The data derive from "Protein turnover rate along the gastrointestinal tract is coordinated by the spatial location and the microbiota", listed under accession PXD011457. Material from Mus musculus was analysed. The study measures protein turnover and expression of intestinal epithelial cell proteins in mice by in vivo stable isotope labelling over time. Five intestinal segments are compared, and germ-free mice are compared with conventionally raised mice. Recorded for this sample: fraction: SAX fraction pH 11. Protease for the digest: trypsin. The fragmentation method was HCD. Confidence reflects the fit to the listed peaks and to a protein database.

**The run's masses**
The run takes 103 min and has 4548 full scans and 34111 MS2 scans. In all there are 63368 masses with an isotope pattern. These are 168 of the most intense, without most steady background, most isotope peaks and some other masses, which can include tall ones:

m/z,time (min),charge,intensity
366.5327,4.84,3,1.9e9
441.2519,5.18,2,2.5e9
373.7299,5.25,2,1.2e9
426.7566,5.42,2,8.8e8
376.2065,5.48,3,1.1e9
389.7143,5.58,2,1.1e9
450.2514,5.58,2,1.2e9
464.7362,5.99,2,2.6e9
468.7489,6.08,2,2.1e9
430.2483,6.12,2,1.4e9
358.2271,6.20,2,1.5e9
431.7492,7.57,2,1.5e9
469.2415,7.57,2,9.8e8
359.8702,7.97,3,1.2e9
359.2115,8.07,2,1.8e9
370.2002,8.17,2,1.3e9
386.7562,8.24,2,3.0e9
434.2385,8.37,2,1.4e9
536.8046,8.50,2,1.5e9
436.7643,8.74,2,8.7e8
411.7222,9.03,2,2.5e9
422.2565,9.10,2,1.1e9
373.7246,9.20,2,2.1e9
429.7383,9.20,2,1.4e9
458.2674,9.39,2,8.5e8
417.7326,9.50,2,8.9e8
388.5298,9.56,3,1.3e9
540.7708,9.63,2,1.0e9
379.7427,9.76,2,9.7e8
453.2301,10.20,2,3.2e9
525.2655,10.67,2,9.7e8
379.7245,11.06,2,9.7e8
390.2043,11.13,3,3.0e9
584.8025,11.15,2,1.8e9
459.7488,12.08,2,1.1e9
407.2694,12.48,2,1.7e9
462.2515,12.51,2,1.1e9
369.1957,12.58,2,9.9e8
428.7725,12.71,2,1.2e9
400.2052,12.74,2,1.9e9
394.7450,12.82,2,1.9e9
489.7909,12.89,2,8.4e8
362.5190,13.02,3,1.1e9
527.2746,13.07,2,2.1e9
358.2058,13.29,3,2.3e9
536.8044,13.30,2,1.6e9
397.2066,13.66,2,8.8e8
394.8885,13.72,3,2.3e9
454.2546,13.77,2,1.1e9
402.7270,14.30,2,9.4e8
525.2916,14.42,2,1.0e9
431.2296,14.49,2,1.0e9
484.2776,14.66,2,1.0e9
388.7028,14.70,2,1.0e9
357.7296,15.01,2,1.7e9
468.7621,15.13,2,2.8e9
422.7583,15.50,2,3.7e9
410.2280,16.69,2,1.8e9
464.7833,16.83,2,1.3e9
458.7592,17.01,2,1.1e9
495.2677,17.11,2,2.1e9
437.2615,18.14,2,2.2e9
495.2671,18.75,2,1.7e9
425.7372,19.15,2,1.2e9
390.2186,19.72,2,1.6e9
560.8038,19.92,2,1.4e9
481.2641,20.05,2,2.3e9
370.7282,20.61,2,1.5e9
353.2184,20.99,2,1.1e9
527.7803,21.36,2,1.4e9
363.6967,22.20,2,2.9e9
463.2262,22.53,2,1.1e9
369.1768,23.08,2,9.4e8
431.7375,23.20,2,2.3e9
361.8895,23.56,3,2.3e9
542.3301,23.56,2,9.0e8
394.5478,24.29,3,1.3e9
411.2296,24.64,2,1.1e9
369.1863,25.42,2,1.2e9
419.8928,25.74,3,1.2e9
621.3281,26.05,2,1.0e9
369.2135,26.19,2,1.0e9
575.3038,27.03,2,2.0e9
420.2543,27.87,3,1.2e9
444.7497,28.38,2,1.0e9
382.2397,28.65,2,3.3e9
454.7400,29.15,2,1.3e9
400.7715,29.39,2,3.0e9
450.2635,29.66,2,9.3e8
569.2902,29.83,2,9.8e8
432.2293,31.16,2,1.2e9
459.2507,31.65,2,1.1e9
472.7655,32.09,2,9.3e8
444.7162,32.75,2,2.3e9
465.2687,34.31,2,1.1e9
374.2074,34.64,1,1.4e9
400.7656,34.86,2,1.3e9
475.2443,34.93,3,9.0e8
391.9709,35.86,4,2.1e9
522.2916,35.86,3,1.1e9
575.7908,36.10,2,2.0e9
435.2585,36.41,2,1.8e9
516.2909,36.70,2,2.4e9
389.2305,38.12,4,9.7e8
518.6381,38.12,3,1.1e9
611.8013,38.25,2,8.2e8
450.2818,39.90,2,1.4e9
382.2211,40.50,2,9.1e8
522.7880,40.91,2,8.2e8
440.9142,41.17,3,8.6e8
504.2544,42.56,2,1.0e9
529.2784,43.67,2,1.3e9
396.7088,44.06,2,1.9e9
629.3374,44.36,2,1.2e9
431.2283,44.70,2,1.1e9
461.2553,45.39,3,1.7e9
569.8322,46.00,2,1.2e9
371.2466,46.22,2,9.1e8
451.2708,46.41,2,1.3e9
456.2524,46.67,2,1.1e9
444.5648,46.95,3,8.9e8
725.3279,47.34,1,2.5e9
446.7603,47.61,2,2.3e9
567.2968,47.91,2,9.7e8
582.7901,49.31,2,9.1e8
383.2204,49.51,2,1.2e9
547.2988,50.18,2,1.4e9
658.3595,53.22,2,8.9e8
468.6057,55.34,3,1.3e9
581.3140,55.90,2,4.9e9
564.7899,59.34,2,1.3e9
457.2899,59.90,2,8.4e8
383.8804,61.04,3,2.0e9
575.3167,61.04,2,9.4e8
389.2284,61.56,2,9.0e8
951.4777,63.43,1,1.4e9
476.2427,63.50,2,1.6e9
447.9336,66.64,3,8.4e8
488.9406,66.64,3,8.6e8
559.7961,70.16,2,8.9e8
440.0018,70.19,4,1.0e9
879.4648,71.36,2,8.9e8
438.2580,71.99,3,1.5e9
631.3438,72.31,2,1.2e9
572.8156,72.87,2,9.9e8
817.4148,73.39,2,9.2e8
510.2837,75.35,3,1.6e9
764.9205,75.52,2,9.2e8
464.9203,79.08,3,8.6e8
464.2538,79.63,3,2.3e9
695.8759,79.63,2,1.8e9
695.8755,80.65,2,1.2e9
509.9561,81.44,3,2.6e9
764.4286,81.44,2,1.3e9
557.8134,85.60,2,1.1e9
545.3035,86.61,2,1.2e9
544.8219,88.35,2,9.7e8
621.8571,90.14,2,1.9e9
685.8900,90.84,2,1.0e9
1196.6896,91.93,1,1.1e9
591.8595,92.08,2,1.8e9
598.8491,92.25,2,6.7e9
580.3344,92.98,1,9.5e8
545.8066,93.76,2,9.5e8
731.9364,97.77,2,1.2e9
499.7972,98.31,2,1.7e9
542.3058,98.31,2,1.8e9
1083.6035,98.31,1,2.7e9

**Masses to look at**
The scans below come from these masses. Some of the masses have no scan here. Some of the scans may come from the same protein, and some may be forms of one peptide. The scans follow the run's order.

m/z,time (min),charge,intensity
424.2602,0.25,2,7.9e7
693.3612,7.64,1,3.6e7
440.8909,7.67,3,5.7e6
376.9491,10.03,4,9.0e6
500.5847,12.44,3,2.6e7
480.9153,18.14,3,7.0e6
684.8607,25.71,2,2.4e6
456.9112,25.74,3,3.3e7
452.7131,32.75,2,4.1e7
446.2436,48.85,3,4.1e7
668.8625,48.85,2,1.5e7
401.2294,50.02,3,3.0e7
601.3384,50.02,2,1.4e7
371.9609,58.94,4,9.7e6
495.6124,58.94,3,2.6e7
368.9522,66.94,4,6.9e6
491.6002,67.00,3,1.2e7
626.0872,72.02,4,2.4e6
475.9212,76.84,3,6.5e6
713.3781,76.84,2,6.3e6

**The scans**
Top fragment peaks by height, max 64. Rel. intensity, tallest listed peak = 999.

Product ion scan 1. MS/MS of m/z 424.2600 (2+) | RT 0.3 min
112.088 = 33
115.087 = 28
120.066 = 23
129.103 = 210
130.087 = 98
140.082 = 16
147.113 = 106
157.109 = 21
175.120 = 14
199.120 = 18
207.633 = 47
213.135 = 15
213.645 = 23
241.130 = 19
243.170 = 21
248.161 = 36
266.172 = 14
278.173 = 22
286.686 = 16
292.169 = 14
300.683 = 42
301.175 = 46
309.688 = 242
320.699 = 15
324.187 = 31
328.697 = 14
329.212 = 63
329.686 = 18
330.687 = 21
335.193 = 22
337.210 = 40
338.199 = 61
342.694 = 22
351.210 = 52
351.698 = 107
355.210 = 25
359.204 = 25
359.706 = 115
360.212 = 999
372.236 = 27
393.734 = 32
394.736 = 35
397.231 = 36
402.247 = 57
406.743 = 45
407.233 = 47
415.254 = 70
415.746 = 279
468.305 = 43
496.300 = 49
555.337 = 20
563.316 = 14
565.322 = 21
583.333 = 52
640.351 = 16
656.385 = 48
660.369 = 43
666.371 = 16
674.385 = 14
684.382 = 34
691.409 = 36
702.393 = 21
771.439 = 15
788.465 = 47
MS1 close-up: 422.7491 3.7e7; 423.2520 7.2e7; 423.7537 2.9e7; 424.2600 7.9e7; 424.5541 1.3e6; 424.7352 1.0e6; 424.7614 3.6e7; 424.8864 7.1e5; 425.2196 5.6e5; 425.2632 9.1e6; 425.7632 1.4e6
Peak annotations:
* 112.088 = immonium R-NH3
* 129.103 = y1-H2O
* 130.087 = y1-NH3
* 147.113 = y1
* 241.130 = b2-NH3
* 248.161 = y2
* 292.169 = b5-NH3++
* 300.683 = b5++
* 335.193 = y3
* 342.694 = b6-NH3++
* 351.210 = b6++
* 397.231 = b3-NH3
* 415.254 = prec-H2O++
* 415.746 = prec-NH3++
* 496.300 = b4-NH3
* 583.333 = b5-NH3
* 674.385 = y6-NH3
* 684.382 = b6-NH3
* 691.409 = y6
Best match: RTRVSTK
ID confidence: secure
Competing matches: none
Protein: NADH dehydrogenase [ubiquinone] iron-sulfur protein 4, mitochondrial (Ndufs4, Q9CXZ1)

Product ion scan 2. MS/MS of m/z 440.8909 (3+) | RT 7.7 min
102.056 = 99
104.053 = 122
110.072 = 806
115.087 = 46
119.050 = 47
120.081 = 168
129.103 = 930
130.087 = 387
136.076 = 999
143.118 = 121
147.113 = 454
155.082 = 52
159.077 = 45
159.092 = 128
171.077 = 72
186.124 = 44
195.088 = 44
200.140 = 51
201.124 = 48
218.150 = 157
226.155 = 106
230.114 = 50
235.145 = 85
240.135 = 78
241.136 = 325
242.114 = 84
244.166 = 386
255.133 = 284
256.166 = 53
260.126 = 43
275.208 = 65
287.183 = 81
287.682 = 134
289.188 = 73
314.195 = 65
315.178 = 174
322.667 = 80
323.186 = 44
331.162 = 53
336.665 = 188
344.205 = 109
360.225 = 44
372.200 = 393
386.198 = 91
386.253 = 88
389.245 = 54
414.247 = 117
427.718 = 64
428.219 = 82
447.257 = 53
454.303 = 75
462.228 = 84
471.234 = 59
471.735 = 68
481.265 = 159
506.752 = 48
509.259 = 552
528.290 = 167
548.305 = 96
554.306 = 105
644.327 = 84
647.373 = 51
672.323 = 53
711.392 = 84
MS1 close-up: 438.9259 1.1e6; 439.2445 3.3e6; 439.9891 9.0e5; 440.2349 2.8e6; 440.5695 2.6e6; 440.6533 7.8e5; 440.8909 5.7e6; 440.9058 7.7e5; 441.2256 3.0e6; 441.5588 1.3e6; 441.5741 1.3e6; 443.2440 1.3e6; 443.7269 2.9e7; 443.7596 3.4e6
Peak annotations:
* 102.056 = immonium E
* 104.053 = immonium M
* 129.103 = y1-H2O
* 130.087 = y1-NH3
* 147.113 = y1
* 275.208 = y2
* 287.183 = a3
* 315.178 = b3
* 322.667 = y5-H2O++
* 386.253 = a4
* 414.247 = b4
* 528.290 = b5
* 644.327 = y5-H2O
Best match: RSAVNMEEEKK
ID confidence: secure
Competing matches: none
Protein: Alpha-mannosidase 2 (Man2a1, P27046)
Looks chimeric with: RASGHYVTSAAAK, 3+, precursor 440.24. Ions: y2 218.150, y3 289.188, y4 360.225, b4 372.200, y5 447.257, b5 509.259, y6 548.305, y7 647.373, b6 672.323

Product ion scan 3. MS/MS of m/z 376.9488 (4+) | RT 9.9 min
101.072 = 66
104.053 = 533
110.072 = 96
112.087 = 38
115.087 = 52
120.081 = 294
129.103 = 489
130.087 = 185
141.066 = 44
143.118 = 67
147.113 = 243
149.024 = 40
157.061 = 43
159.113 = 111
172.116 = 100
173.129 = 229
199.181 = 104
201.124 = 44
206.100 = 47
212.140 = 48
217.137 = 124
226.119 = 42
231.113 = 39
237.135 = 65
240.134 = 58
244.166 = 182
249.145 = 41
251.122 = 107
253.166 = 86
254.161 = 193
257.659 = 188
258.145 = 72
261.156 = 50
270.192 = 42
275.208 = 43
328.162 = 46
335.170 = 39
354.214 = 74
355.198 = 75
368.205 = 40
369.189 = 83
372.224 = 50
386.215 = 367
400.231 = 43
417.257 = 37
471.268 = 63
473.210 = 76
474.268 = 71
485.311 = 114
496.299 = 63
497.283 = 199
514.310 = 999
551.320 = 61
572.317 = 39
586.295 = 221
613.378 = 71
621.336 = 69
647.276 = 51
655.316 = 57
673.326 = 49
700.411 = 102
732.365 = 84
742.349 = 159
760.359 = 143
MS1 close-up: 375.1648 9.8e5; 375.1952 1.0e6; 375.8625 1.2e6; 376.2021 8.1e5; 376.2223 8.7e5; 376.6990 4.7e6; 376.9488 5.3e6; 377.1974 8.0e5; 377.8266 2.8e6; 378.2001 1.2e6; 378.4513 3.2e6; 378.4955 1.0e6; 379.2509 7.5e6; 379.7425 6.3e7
Peak annotations:
* 104.053 = immonium M
* 112.087 = immonium R-NH3
* 129.103 = y1-H2O
* 130.087 = y1-NH3
* 147.113 = y1
* 217.137 = a2
* 249.145 = y4-NH3++
* 257.659 = y4++
* 261.156 = y2
* 368.205 = internal PRN
* 400.231 = y3-NH3
* 417.257 = y3
* 471.268 = internal LRSN
* 473.210 = internal RSND
* 496.299 = y4-H2O
* 497.283 = y4-NH3
* 514.310 = y4
* 613.378 = y5
* 700.411 = y6
Best match: MLRSNDSSVPRNK selected as M+1
ID confidence: secure
Competing matches: none
Protein: Sec1 family domain-containing protein 1 (Scfd1, Q8BRF7)

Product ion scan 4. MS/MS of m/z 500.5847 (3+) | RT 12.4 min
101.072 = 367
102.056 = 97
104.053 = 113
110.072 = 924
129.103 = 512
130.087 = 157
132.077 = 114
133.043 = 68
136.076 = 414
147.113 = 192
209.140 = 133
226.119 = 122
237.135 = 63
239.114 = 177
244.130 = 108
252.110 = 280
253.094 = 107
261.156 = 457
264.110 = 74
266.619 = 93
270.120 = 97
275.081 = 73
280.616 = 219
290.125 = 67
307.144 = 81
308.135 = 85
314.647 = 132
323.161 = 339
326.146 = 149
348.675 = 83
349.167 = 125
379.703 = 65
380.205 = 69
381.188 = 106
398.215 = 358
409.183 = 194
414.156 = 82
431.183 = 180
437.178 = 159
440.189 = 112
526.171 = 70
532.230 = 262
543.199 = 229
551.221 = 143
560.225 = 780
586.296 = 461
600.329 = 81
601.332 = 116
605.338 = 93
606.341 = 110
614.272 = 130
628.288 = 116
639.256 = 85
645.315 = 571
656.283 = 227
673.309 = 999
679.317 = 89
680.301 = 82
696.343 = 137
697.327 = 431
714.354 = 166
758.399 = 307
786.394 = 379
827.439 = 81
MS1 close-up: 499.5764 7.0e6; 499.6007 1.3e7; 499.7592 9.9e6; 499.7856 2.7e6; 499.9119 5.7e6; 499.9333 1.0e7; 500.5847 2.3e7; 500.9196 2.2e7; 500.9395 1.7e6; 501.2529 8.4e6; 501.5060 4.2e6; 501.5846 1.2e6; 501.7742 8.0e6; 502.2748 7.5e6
Peak annotations:
* 101.072 = immonium Q
* 102.056 = immonium E
* 110.072 = immonium H
* 129.103 = y1-H2O
* 130.087 = y1-NH3
* 133.043 = immonium C(cam)
* 147.113 = y1
* 239.114 = internal TH
* 244.130 = y2-NH3
* 252.110 = internal HN
* 261.156 = y2
* 275.081 = b2
* 280.616 = b4++
* 308.135 = internal STH-H2O
* 326.146 = internal STH
* 348.675 = y6-H2O++
* 349.167 = y6-NH3++
* 380.205 = y3-H2O
* 381.188 = y3-NH3
* 398.215 = y3
* 414.156 = b3-NH3
* 431.183 = b3
* 440.189 = internal STHN
* 532.230 = a4
* 543.199 = b4-NH3
* 560.225 = b4
* 586.296 = y5
* 645.315 = a5
* 656.283 = b5-NH3
* 673.309 = b5
* 696.343 = y6-H2O
* 697.327 = y6-NH3
* 714.354 = y6
* 758.399 = a6
* 786.394 = b6
* 827.439 = y7
Best match: NC(+57.02)RELLQSTHNK
ID confidence: secure
Competing matches: none
Protein: Small ribosomal subunit protein mS29 (Dap3, Q9ER88)

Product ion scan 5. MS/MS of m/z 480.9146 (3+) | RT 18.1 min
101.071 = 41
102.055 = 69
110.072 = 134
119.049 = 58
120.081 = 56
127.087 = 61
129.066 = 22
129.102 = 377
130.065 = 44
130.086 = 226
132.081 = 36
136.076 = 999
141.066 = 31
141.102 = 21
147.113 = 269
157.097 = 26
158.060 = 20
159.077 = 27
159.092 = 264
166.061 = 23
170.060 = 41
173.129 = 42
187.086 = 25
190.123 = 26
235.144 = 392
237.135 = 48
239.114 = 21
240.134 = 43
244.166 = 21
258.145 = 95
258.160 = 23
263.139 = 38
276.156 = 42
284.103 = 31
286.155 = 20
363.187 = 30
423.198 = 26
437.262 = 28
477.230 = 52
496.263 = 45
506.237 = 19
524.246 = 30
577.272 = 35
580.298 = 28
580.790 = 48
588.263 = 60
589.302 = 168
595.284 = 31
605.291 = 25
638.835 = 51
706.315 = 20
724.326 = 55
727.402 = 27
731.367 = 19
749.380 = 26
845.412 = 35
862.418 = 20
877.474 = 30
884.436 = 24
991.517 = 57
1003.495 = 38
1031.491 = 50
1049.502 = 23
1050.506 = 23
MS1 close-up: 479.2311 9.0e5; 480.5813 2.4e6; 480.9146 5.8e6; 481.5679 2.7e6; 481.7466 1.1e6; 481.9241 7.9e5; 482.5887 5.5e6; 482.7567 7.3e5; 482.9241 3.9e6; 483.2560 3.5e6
Peak annotations:
* 102.055 = immonium E
* 129.102 = y1-H2O
* 130.086 = y1-NH3
* 136.076 = immonium Y
* 147.113 = y1
* 159.092 = immonium W
* 235.144 = a2
* 258.145 = y2-H2O
* 258.160 = internal VW-CO
* 263.139 = b2
* 276.156 = y2
* 286.155 = internal VW
* 496.263 = y8++
* 580.298 = y9-H2O++
* 580.790 = y9-NH3++
* 589.302 = y9++
* 638.835 = y10++
* 731.367 = y6-H2O
* 749.380 = y6
* 877.474 = y7
* 991.517 = y8
Best match: YVWNKRESTEK selected as M+1
ID confidence: secure
Competing matches: none
Protein: Small ribosomal subunit protein mS29 (Dap3, Q9ER88)

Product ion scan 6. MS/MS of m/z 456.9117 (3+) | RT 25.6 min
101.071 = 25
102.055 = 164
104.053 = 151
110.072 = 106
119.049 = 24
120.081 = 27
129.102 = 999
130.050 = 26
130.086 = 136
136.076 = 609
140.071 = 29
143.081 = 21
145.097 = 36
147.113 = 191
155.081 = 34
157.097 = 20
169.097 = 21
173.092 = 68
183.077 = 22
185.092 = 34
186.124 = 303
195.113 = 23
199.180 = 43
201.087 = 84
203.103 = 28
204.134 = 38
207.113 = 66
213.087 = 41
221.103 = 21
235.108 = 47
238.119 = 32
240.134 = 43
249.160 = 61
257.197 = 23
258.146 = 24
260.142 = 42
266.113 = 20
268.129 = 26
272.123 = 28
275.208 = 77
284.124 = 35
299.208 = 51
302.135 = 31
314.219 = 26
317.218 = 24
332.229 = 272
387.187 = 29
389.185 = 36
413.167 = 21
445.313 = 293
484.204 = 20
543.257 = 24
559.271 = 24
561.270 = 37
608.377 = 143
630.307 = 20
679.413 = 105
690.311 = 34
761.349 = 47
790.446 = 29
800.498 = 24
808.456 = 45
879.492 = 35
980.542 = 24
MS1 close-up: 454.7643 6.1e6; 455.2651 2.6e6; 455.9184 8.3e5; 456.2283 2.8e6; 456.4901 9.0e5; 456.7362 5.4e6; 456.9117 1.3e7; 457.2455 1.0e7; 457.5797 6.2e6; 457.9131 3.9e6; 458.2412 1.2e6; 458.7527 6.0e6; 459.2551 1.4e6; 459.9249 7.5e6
Peak annotations:
* 102.055 = immonium E
* 104.053 = immonium M
* 129.102 = y1-H2O
* 130.086 = y1-NH3
* 136.076 = immonium Y
* 145.097 = internal TA-CO
* 147.113 = y1
* 155.081 = internal TA-H2O
* 173.092 = internal TA
* 183.077 = internal AE-H2O
* 186.124 = internal GK
* 201.087 = internal AE
* 207.113 = internal AY-CO
* 235.108 = internal AY
* 240.134 = internal KE-H2O
* 257.197 = y2-H2O
* 258.146 = internal KE
* 260.142 = b2
* 272.123 = internal AEA
* 275.208 = y2
* 284.124 = internal ETA-H2O
* 299.208 = internal LGK
* 302.135 = internal ETA
* 314.219 = y3-H2O
* 332.229 = y3
* 389.185 = b3
* 445.313 = y4
* 543.257 = b5-H2O
* 561.270 = b5
* 608.377 = y5
* 679.413 = y6
* 690.311 = b6
* 761.349 = b7
* 790.446 = y7-H2O
* 808.456 = y7
* 879.492 = y8
* 980.542 = y9
Best match: MKETAEAYLGKK
ID confidence: secure
Competing matches: none
Protein: Endoplasmic reticulum chaperone BiP (Hspa5, P20029)

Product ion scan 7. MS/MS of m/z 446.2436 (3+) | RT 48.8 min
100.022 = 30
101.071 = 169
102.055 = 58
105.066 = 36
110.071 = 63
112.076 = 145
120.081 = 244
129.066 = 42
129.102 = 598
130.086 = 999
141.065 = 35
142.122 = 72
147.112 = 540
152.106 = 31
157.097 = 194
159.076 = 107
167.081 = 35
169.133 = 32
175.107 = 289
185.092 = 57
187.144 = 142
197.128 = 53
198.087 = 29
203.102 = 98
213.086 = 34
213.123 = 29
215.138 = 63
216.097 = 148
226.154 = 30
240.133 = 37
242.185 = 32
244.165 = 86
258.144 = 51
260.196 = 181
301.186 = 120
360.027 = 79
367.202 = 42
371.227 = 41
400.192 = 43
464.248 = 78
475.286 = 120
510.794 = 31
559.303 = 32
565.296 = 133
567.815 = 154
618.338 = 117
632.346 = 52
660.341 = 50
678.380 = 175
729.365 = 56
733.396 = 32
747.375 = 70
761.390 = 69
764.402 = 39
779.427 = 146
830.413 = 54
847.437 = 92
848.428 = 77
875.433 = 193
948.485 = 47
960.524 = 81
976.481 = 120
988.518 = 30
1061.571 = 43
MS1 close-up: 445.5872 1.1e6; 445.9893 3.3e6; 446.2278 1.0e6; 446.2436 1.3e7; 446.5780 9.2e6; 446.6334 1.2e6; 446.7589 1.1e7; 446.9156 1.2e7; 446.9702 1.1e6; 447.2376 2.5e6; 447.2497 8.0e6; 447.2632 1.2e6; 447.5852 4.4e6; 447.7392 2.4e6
Peak annotations:
* 101.071 = immonium Q
* 102.055 = immonium E
* 120.081 = immonium F
* 129.102 = y1-H2O
* 130.086 = y1-NH3
* 147.112 = y1
* 175.107 = a2
* 185.092 = b2-H2O
* 198.087 = internal TN-H2O
* 203.102 = b2
* 216.097 = internal TN
* 242.185 = y2-H2O
* 260.196 = y2
* 371.227 = y3-NH3
* 400.192 = internal NER
* 475.286 = y4
* 510.794 = y8++
* 559.303 = y9-NH3++
* 567.815 = y9++
* 618.338 = y10++
Best match: TTNERFLSQIK
ID confidence: secure
Competing matches: none
Protein: Small ribosomal subunit protein mS29 (Dap3, Q9ER88)
Looks chimeric with: LTITYGPK, 2+, precursor 446.76. Ions: b2 215.138, y2 244.165, y3 301.186, y4 464.248, y5 565.296, y6 678.380, y7 779.427

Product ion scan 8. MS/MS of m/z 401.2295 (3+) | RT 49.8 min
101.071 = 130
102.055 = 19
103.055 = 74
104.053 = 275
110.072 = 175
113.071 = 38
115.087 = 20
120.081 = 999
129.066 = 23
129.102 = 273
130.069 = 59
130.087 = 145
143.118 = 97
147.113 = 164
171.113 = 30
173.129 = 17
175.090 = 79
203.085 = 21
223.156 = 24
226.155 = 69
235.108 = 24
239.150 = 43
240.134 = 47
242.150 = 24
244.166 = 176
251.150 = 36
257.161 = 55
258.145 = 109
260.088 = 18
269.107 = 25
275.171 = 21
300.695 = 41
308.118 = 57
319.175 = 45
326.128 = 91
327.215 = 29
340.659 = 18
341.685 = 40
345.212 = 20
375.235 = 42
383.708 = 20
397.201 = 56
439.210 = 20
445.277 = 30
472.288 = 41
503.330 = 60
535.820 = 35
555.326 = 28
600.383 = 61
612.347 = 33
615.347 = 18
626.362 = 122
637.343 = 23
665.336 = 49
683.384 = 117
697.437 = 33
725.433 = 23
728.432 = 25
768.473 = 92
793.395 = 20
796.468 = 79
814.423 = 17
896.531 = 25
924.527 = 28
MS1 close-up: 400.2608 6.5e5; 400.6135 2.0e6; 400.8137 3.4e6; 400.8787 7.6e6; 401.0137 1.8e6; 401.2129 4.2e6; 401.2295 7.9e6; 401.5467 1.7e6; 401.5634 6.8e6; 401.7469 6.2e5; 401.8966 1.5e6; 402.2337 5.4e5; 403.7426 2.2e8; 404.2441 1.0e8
Peak annotations:
* 101.071 = immonium Q
* 104.053 = immonium M
* 129.102 = y1-H2O
* 130.087 = y1-NH3
* 147.113 = y1
* 175.090 = a2
* 203.085 = b2
* 257.161 = y2-H2O
* 258.145 = y2-NH3
* 275.171 = y2
* 445.277 = y4
* 535.820 = y10++
* 814.423 = b8
Best match: MAVRLADGLQK
ID confidence: secure
Competing matches: none
Protein: Junction plakoglobin (Jup, Q02257)

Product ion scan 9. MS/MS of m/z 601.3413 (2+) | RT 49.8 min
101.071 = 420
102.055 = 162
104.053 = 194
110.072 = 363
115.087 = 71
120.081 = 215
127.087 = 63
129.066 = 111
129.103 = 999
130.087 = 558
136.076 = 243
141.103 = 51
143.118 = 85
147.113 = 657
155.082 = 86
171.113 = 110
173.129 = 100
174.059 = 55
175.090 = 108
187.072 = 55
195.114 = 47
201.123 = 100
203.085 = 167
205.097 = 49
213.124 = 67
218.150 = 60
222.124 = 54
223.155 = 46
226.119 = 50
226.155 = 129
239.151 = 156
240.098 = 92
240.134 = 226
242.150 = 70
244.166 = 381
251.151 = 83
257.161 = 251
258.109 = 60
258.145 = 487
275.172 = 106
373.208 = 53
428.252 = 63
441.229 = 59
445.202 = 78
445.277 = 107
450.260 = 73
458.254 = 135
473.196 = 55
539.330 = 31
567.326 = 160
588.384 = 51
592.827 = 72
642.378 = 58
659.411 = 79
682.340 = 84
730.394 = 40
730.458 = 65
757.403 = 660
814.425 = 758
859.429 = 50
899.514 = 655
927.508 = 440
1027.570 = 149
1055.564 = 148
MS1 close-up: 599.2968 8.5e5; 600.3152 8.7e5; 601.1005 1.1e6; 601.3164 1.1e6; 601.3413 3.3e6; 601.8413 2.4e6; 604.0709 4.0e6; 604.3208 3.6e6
Same neutral mass as scan 8, in a different charge state and at about the same time. The peaks in common include scan 8's b2, b8, y1, y2 and y4.
Peak annotations:
* 101.071 = immonium Q
* 104.053 = immonium M
* 129.103 = y1-H2O
* 130.087 = y1-NH3
* 143.118 = internal AV-CO
* 147.113 = y1
* 171.113 = internal AV
* 175.090 = a2
* 187.072 = internal AD
* 203.085 = b2
* 242.150 = internal LQ
* 257.161 = y2-H2O
* 258.145 = y2-NH3
* 275.172 = y2
* 428.252 = y4-NH3
* 441.229 = b4-NH3
* 445.277 = y4
* 458.254 = b4
* 592.827 = prec-NH3++
* 642.378 = b6
* 757.403 = b7
* 814.425 = b8
* 899.514 = a9
* 927.508 = b9
* 1027.570 = a10
* 1055.564 = b10
Best match: MAVRLADGLQK
ID confidence: secure
Competing matches: none
Protein: Junction plakoglobin (Jup, Q02257)

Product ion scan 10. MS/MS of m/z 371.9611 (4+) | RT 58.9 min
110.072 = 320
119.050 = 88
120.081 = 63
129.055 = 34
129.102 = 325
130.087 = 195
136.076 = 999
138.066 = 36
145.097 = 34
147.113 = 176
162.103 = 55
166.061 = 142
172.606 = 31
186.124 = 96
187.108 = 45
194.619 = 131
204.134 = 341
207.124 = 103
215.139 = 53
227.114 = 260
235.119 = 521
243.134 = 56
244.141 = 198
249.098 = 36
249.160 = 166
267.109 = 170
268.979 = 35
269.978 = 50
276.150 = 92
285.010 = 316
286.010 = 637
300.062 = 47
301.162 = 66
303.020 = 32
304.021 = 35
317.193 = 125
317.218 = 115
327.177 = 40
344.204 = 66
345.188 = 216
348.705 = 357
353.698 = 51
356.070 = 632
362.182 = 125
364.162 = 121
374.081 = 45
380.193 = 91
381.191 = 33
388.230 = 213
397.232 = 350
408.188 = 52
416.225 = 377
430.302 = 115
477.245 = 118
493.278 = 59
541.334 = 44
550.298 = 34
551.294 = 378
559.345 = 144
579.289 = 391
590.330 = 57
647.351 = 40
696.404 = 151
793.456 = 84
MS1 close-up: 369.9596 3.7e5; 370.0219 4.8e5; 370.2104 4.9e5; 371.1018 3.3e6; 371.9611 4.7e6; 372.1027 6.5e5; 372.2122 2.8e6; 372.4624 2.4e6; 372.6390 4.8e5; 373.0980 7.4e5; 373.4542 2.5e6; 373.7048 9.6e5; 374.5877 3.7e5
Peak annotations:
* 110.072 = immonium H
* 129.102 = y1-H2O
* 130.087 = y1-NH3
* 136.076 = immonium Y
* 147.113 = y1
* 186.124 = y2-H2O
* 187.108 = y2-NH3
* 204.134 = y2
* 207.124 = internal PH-CO
* 215.139 = internal EL-CO
* 227.114 = b2-NH3
* 235.119 = internal PH
* 243.134 = internal EL
* 244.141 = b2
* 249.098 = internal HE-H2O
* 267.109 = internal HE
* 317.193 = a3
* 317.218 = y3
* 327.177 = b3-H2O
* 345.188 = b3
* 348.705 = y6++
* 362.182 = internal HEL-H2O
* 364.162 = internal PHE
* 380.193 = internal HEL
* 388.230 = y7-H2O++
* 397.232 = y7++
* 416.225 = b4
* 430.302 = y4
* 477.245 = internal LPHE
* 493.278 = internal HELL
* 541.334 = y5-H2O
* 551.294 = a5
* 559.345 = y5
* 579.289 = b5
* 590.330 = internal PHELL
* 647.351 = internal PHELLG
* 696.404 = y6
* 793.456 = y7
Best match: SRTAYLPHELLGK
ID confidence: secure
Competing matches: none
Protein: Small ribosomal subunit protein mS29 (Dap3, Q9ER88)

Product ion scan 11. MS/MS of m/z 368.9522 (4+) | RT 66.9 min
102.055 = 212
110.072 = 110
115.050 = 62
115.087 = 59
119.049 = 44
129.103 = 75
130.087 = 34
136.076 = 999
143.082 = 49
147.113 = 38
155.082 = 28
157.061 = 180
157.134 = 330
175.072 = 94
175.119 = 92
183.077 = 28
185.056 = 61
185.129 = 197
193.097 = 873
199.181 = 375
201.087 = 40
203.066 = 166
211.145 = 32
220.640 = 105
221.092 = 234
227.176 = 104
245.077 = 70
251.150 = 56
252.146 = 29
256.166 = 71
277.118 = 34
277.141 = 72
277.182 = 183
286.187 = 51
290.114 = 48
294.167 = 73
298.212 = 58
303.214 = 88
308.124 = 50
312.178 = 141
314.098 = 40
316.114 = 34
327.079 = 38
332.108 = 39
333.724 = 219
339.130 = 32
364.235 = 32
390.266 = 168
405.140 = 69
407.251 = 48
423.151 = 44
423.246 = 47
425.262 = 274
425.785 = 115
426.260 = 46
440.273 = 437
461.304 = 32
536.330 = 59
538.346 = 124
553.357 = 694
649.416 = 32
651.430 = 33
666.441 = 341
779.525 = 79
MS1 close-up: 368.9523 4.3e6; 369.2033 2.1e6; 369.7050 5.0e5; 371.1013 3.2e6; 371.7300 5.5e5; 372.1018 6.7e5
Peak annotations:
* 102.055 = immonium E
* 110.072 = immonium H
* 115.087 = internal AA-CO
* 129.103 = y1-H2O
* 130.087 = y1-NH3
* 136.076 = immonium Y
* 143.082 = internal AA
* 147.113 = y1
* 157.134 = internal AL-CO
* 175.072 = internal SD-CO
* 183.077 = internal EA-H2O
* 185.056 = internal SD-H2O
* 185.129 = internal AL
* 193.097 = a2
* 199.181 = internal LI-CO
* 201.087 = internal EA
* 203.066 = internal SD
* 220.640 = y3++
* 221.092 = b2
* 227.176 = internal LI
* 245.077 = internal DE
* 251.150 = internal LH
* 256.166 = internal AAL
* 277.182 = y4++
* 286.187 = y2-NH3
* 290.114 = b3-H2O
* 294.167 = internal HR
* 298.212 = internal ALI
* 303.214 = y2
* 308.124 = b3
* 314.098 = internal SDE-H2O
* 316.114 = internal DEA
* 332.108 = internal SDE
* 333.724 = y5++
* 364.235 = internal ILH
* 390.266 = y6++
* 405.140 = b4-H2O
* 407.251 = internal LHR
* 423.151 = b4
* 423.246 = y3-NH3
* 425.785 = y7++
* 440.273 = y3
* 461.304 = y8++
* 536.330 = y4-NH3
* 553.357 = y4
* 649.416 = y5-NH3
* 666.441 = y5
* 779.525 = y6
Best match: GYSDEAALILHRK
ID confidence: secure
Competing matches: none
Protein: Alpha-mannosidase 2 (Man2a1, P27046)

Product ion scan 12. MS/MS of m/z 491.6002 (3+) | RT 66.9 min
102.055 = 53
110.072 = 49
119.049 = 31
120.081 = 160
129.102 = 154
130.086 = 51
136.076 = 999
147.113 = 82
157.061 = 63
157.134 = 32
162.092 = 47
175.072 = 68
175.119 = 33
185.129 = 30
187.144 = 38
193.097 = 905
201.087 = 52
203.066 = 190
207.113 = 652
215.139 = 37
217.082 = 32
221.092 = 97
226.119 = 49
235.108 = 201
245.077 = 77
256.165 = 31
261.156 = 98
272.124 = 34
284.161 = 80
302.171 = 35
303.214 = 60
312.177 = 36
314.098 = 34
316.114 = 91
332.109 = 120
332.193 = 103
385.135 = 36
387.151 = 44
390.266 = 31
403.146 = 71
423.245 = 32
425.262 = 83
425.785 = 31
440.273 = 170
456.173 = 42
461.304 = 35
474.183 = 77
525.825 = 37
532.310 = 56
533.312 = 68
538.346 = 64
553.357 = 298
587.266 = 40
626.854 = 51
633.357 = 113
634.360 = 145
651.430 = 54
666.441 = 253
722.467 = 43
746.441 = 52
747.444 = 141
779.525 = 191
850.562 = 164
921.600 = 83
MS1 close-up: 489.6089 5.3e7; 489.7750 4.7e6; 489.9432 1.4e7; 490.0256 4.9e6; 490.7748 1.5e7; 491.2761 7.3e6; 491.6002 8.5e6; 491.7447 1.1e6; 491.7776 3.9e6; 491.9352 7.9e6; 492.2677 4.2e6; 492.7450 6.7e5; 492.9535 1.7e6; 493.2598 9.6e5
Same neutral mass as scan 11, in a different charge state and at about the same time. The peaks in common include that scan's y2, y3, y4, y5, y6, y6++, y7++ and y8++.
Peak annotations:
* 102.055 = immonium E
* 110.072 = immonium H
* 129.102 = y1-H2O
* 130.086 = y1-NH3
* 136.076 = immonium Y
* 147.113 = y1
* 157.134 = internal AL-CO
* 175.072 = internal SD-CO
* 185.129 = internal AL
* 193.097 = a2
* 201.087 = internal EA
* 203.066 = internal SD
* 217.082 = internal DE-CO
* 221.092 = b2
* 245.077 = internal DE
* 256.165 = internal AAL
* 272.124 = internal EAA
* 303.214 = y2
* 314.098 = internal SDE-H2O
* 316.114 = internal DEA
* 332.109 = internal SDE
* 387.151 = internal DEAA
* 390.266 = y6++
* 403.146 = internal SDEA
* 423.245 = y3-NH3
* 425.785 = y7++
* 440.273 = y3
* 461.304 = y8++
* 525.825 = y9++
* 553.357 = y4
* 626.854 = y11++
* 666.441 = y5
* 779.525 = y6
* 850.562 = y7
* 921.600 = y8
Best match: GYSDEAALILHRK
ID confidence: secure
Competing matches: none
Protein: Alpha-mannosidase 2 (Man2a1, P27046)

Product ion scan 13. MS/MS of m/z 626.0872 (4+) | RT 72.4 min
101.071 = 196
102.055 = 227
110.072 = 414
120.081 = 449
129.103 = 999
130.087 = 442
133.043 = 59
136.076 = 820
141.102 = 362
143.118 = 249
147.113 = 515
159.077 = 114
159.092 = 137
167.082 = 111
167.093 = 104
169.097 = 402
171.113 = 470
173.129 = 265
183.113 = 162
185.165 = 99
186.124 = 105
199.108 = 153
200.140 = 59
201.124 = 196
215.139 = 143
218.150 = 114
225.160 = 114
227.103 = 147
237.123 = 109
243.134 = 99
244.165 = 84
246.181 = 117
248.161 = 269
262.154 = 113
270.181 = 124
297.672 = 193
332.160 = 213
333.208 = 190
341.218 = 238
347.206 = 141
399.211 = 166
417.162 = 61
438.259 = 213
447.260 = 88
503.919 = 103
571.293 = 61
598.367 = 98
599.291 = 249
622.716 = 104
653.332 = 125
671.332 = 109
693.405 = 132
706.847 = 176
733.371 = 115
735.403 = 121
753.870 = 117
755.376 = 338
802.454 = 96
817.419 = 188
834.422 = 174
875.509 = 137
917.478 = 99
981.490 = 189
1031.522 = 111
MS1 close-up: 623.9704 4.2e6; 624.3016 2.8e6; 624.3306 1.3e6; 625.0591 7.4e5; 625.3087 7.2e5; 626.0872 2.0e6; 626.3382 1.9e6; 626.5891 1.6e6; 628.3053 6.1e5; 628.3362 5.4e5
Peak annotations:
* 101.071 = immonium Q
* 110.072 = immonium H
* 120.081 = immonium F
* 129.103 = y1-H2O
* 130.087 = y1-NH3
* 136.076 = immonium Y
* 141.102 = internal PA-CO
* 143.118 = internal AV-CO
* 147.113 = y1
* 169.097 = internal PA
* 171.113 = internal AV
* 173.129 = internal VT-CO
* 183.113 = internal VT-H2O
* 186.124 = b1
* 201.124 = internal VT
* 248.161 = y2
* 262.154 = b4++
* 270.181 = internal AVV
* 297.672 = b5++
* 332.160 = internal PAY
* 347.206 = b6++
* 438.259 = b8-H2O++
* 447.260 = y4
* 503.919 = y13+++
* 671.332 = y11++
* 693.405 = b6
* 706.847 = y12++
* 755.376 = y13++
* 802.454 = y7
* 875.509 = b8-H2O
* 917.478 = y8
* 1031.522 = y9
Best match: (+57.02)-KVTHAVVTVPAYFNDAQRQATK
ID confidence: uncertain
Competing matches: K(+57.02)VTHAVVTVPAYFNDAQRQATK, outside chance; KVTH(+57.02)AVVTVPAYFNDAQRQATK, outside chance
The site of the modification is ambiguous.
Protein: Endoplasmic reticulum chaperone BiP (Hspa5, P20029), if the peptide is right

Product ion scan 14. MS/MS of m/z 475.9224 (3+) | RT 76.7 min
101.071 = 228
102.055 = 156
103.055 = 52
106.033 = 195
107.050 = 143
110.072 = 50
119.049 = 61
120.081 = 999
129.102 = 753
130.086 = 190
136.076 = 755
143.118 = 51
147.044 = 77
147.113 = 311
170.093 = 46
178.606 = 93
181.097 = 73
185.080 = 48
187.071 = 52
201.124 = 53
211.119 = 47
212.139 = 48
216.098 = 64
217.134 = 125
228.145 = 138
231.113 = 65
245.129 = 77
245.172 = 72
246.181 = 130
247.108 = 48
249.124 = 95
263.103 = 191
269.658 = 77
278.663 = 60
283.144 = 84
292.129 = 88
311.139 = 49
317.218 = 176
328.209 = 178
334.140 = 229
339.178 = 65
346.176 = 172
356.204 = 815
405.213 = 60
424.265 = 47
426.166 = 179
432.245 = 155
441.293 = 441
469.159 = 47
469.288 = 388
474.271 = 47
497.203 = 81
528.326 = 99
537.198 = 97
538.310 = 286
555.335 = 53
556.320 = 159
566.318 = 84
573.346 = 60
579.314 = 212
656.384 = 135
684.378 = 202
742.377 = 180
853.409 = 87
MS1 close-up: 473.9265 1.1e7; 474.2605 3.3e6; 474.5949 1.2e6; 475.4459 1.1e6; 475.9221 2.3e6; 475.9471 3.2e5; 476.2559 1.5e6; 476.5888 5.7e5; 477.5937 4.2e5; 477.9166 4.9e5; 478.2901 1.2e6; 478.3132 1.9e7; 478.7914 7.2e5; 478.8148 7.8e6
Peak annotations:
* 101.071 = immonium Q
* 120.081 = immonium F
* 129.102 = y1-H2O
* 130.086 = y1-NH3
* 136.076 = immonium Y
* 147.113 = y1
* 170.093 = b3-NH3++
* 178.606 = b3++
* 187.071 = internal DA
* 201.124 = internal LS
* 211.119 = b2-NH3
* 216.098 = internal SQ
* 228.145 = b2
* 246.181 = y2
* 263.103 = internal FD
* 269.658 = b5-H2O++
* 278.663 = b5++
* 283.144 = internal YF-CO
* 292.129 = internal QY
* 311.139 = internal YF
* 317.218 = y3
* 328.209 = a3
* 334.140 = internal FDA
* 339.178 = b3-NH3
* 356.204 = b3
* 426.166 = internal YFD
* 432.245 = y4
* 441.293 = a4
* 469.288 = b4
* 497.203 = internal YFDA
* 528.326 = a5
* 538.310 = b5-H2O
* 556.320 = b5
* 579.314 = y5
* 656.384 = a6
* 684.378 = b6
* 742.377 = y6
* 853.409 = y7-NH3
Best match: RAQLSQYFDAVK
ID confidence: secure
Competing matches: none
Protein: WW domain-binding protein 11 (Wbp11, Q923D5)

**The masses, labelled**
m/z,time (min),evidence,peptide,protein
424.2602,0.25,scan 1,RTRVSTK,Ndufs4
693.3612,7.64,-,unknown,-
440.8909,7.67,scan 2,RSAVNMEEEKK,Man2a1
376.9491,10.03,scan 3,MLRSNDSSVPRNK selected as M+1,Scfd1
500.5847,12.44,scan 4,NC(+57.02)RELLQSTHNK,Dap3
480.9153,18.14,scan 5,YVWNKRESTEK selected as M+1,Dap3
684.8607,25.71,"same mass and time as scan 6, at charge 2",MKETAEAYLGKK,Hspa5
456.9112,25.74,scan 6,MKETAEAYLGKK,Hspa5
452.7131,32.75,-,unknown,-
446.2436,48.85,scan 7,TTNERFLSQIK,Dap3
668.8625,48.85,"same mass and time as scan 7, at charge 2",TTNERFLSQIK,Dap3
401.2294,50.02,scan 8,MAVRLADGLQK,Jup
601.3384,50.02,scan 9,MAVRLADGLQK,Jup
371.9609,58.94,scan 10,SRTAYLPHELLGK,Dap3
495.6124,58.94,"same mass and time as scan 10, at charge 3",SRTAYLPHELLGK,Dap3
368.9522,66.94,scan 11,GYSDEAALILHRK,Man2a1
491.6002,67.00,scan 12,GYSDEAALILHRK,Man2a1
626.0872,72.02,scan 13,(+57.02)-KVTHAVVTVPAYFNDAQRQATK (only a guess),"Hspa5, if the peptide is right"
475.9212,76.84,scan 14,RAQLSQYFDAVK,Wbp11
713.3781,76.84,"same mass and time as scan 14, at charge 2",RAQLSQYFDAVK,Wbp11

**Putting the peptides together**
- Scans 2, 11 and 12: 2 peptides of Alpha-mannosidase 2 (Man2a1, P27046). These scans cover residues 988-998 and 1065-1077 of its 1150 residues.
- Scans 4, 5, 7 and 10: 4 peptides of Small ribosomal subunit protein mS29 (Dap3, Q9ER88). These scans cover residues 157-168, 186-196, 201-211 and 312-324 of its 391 residues.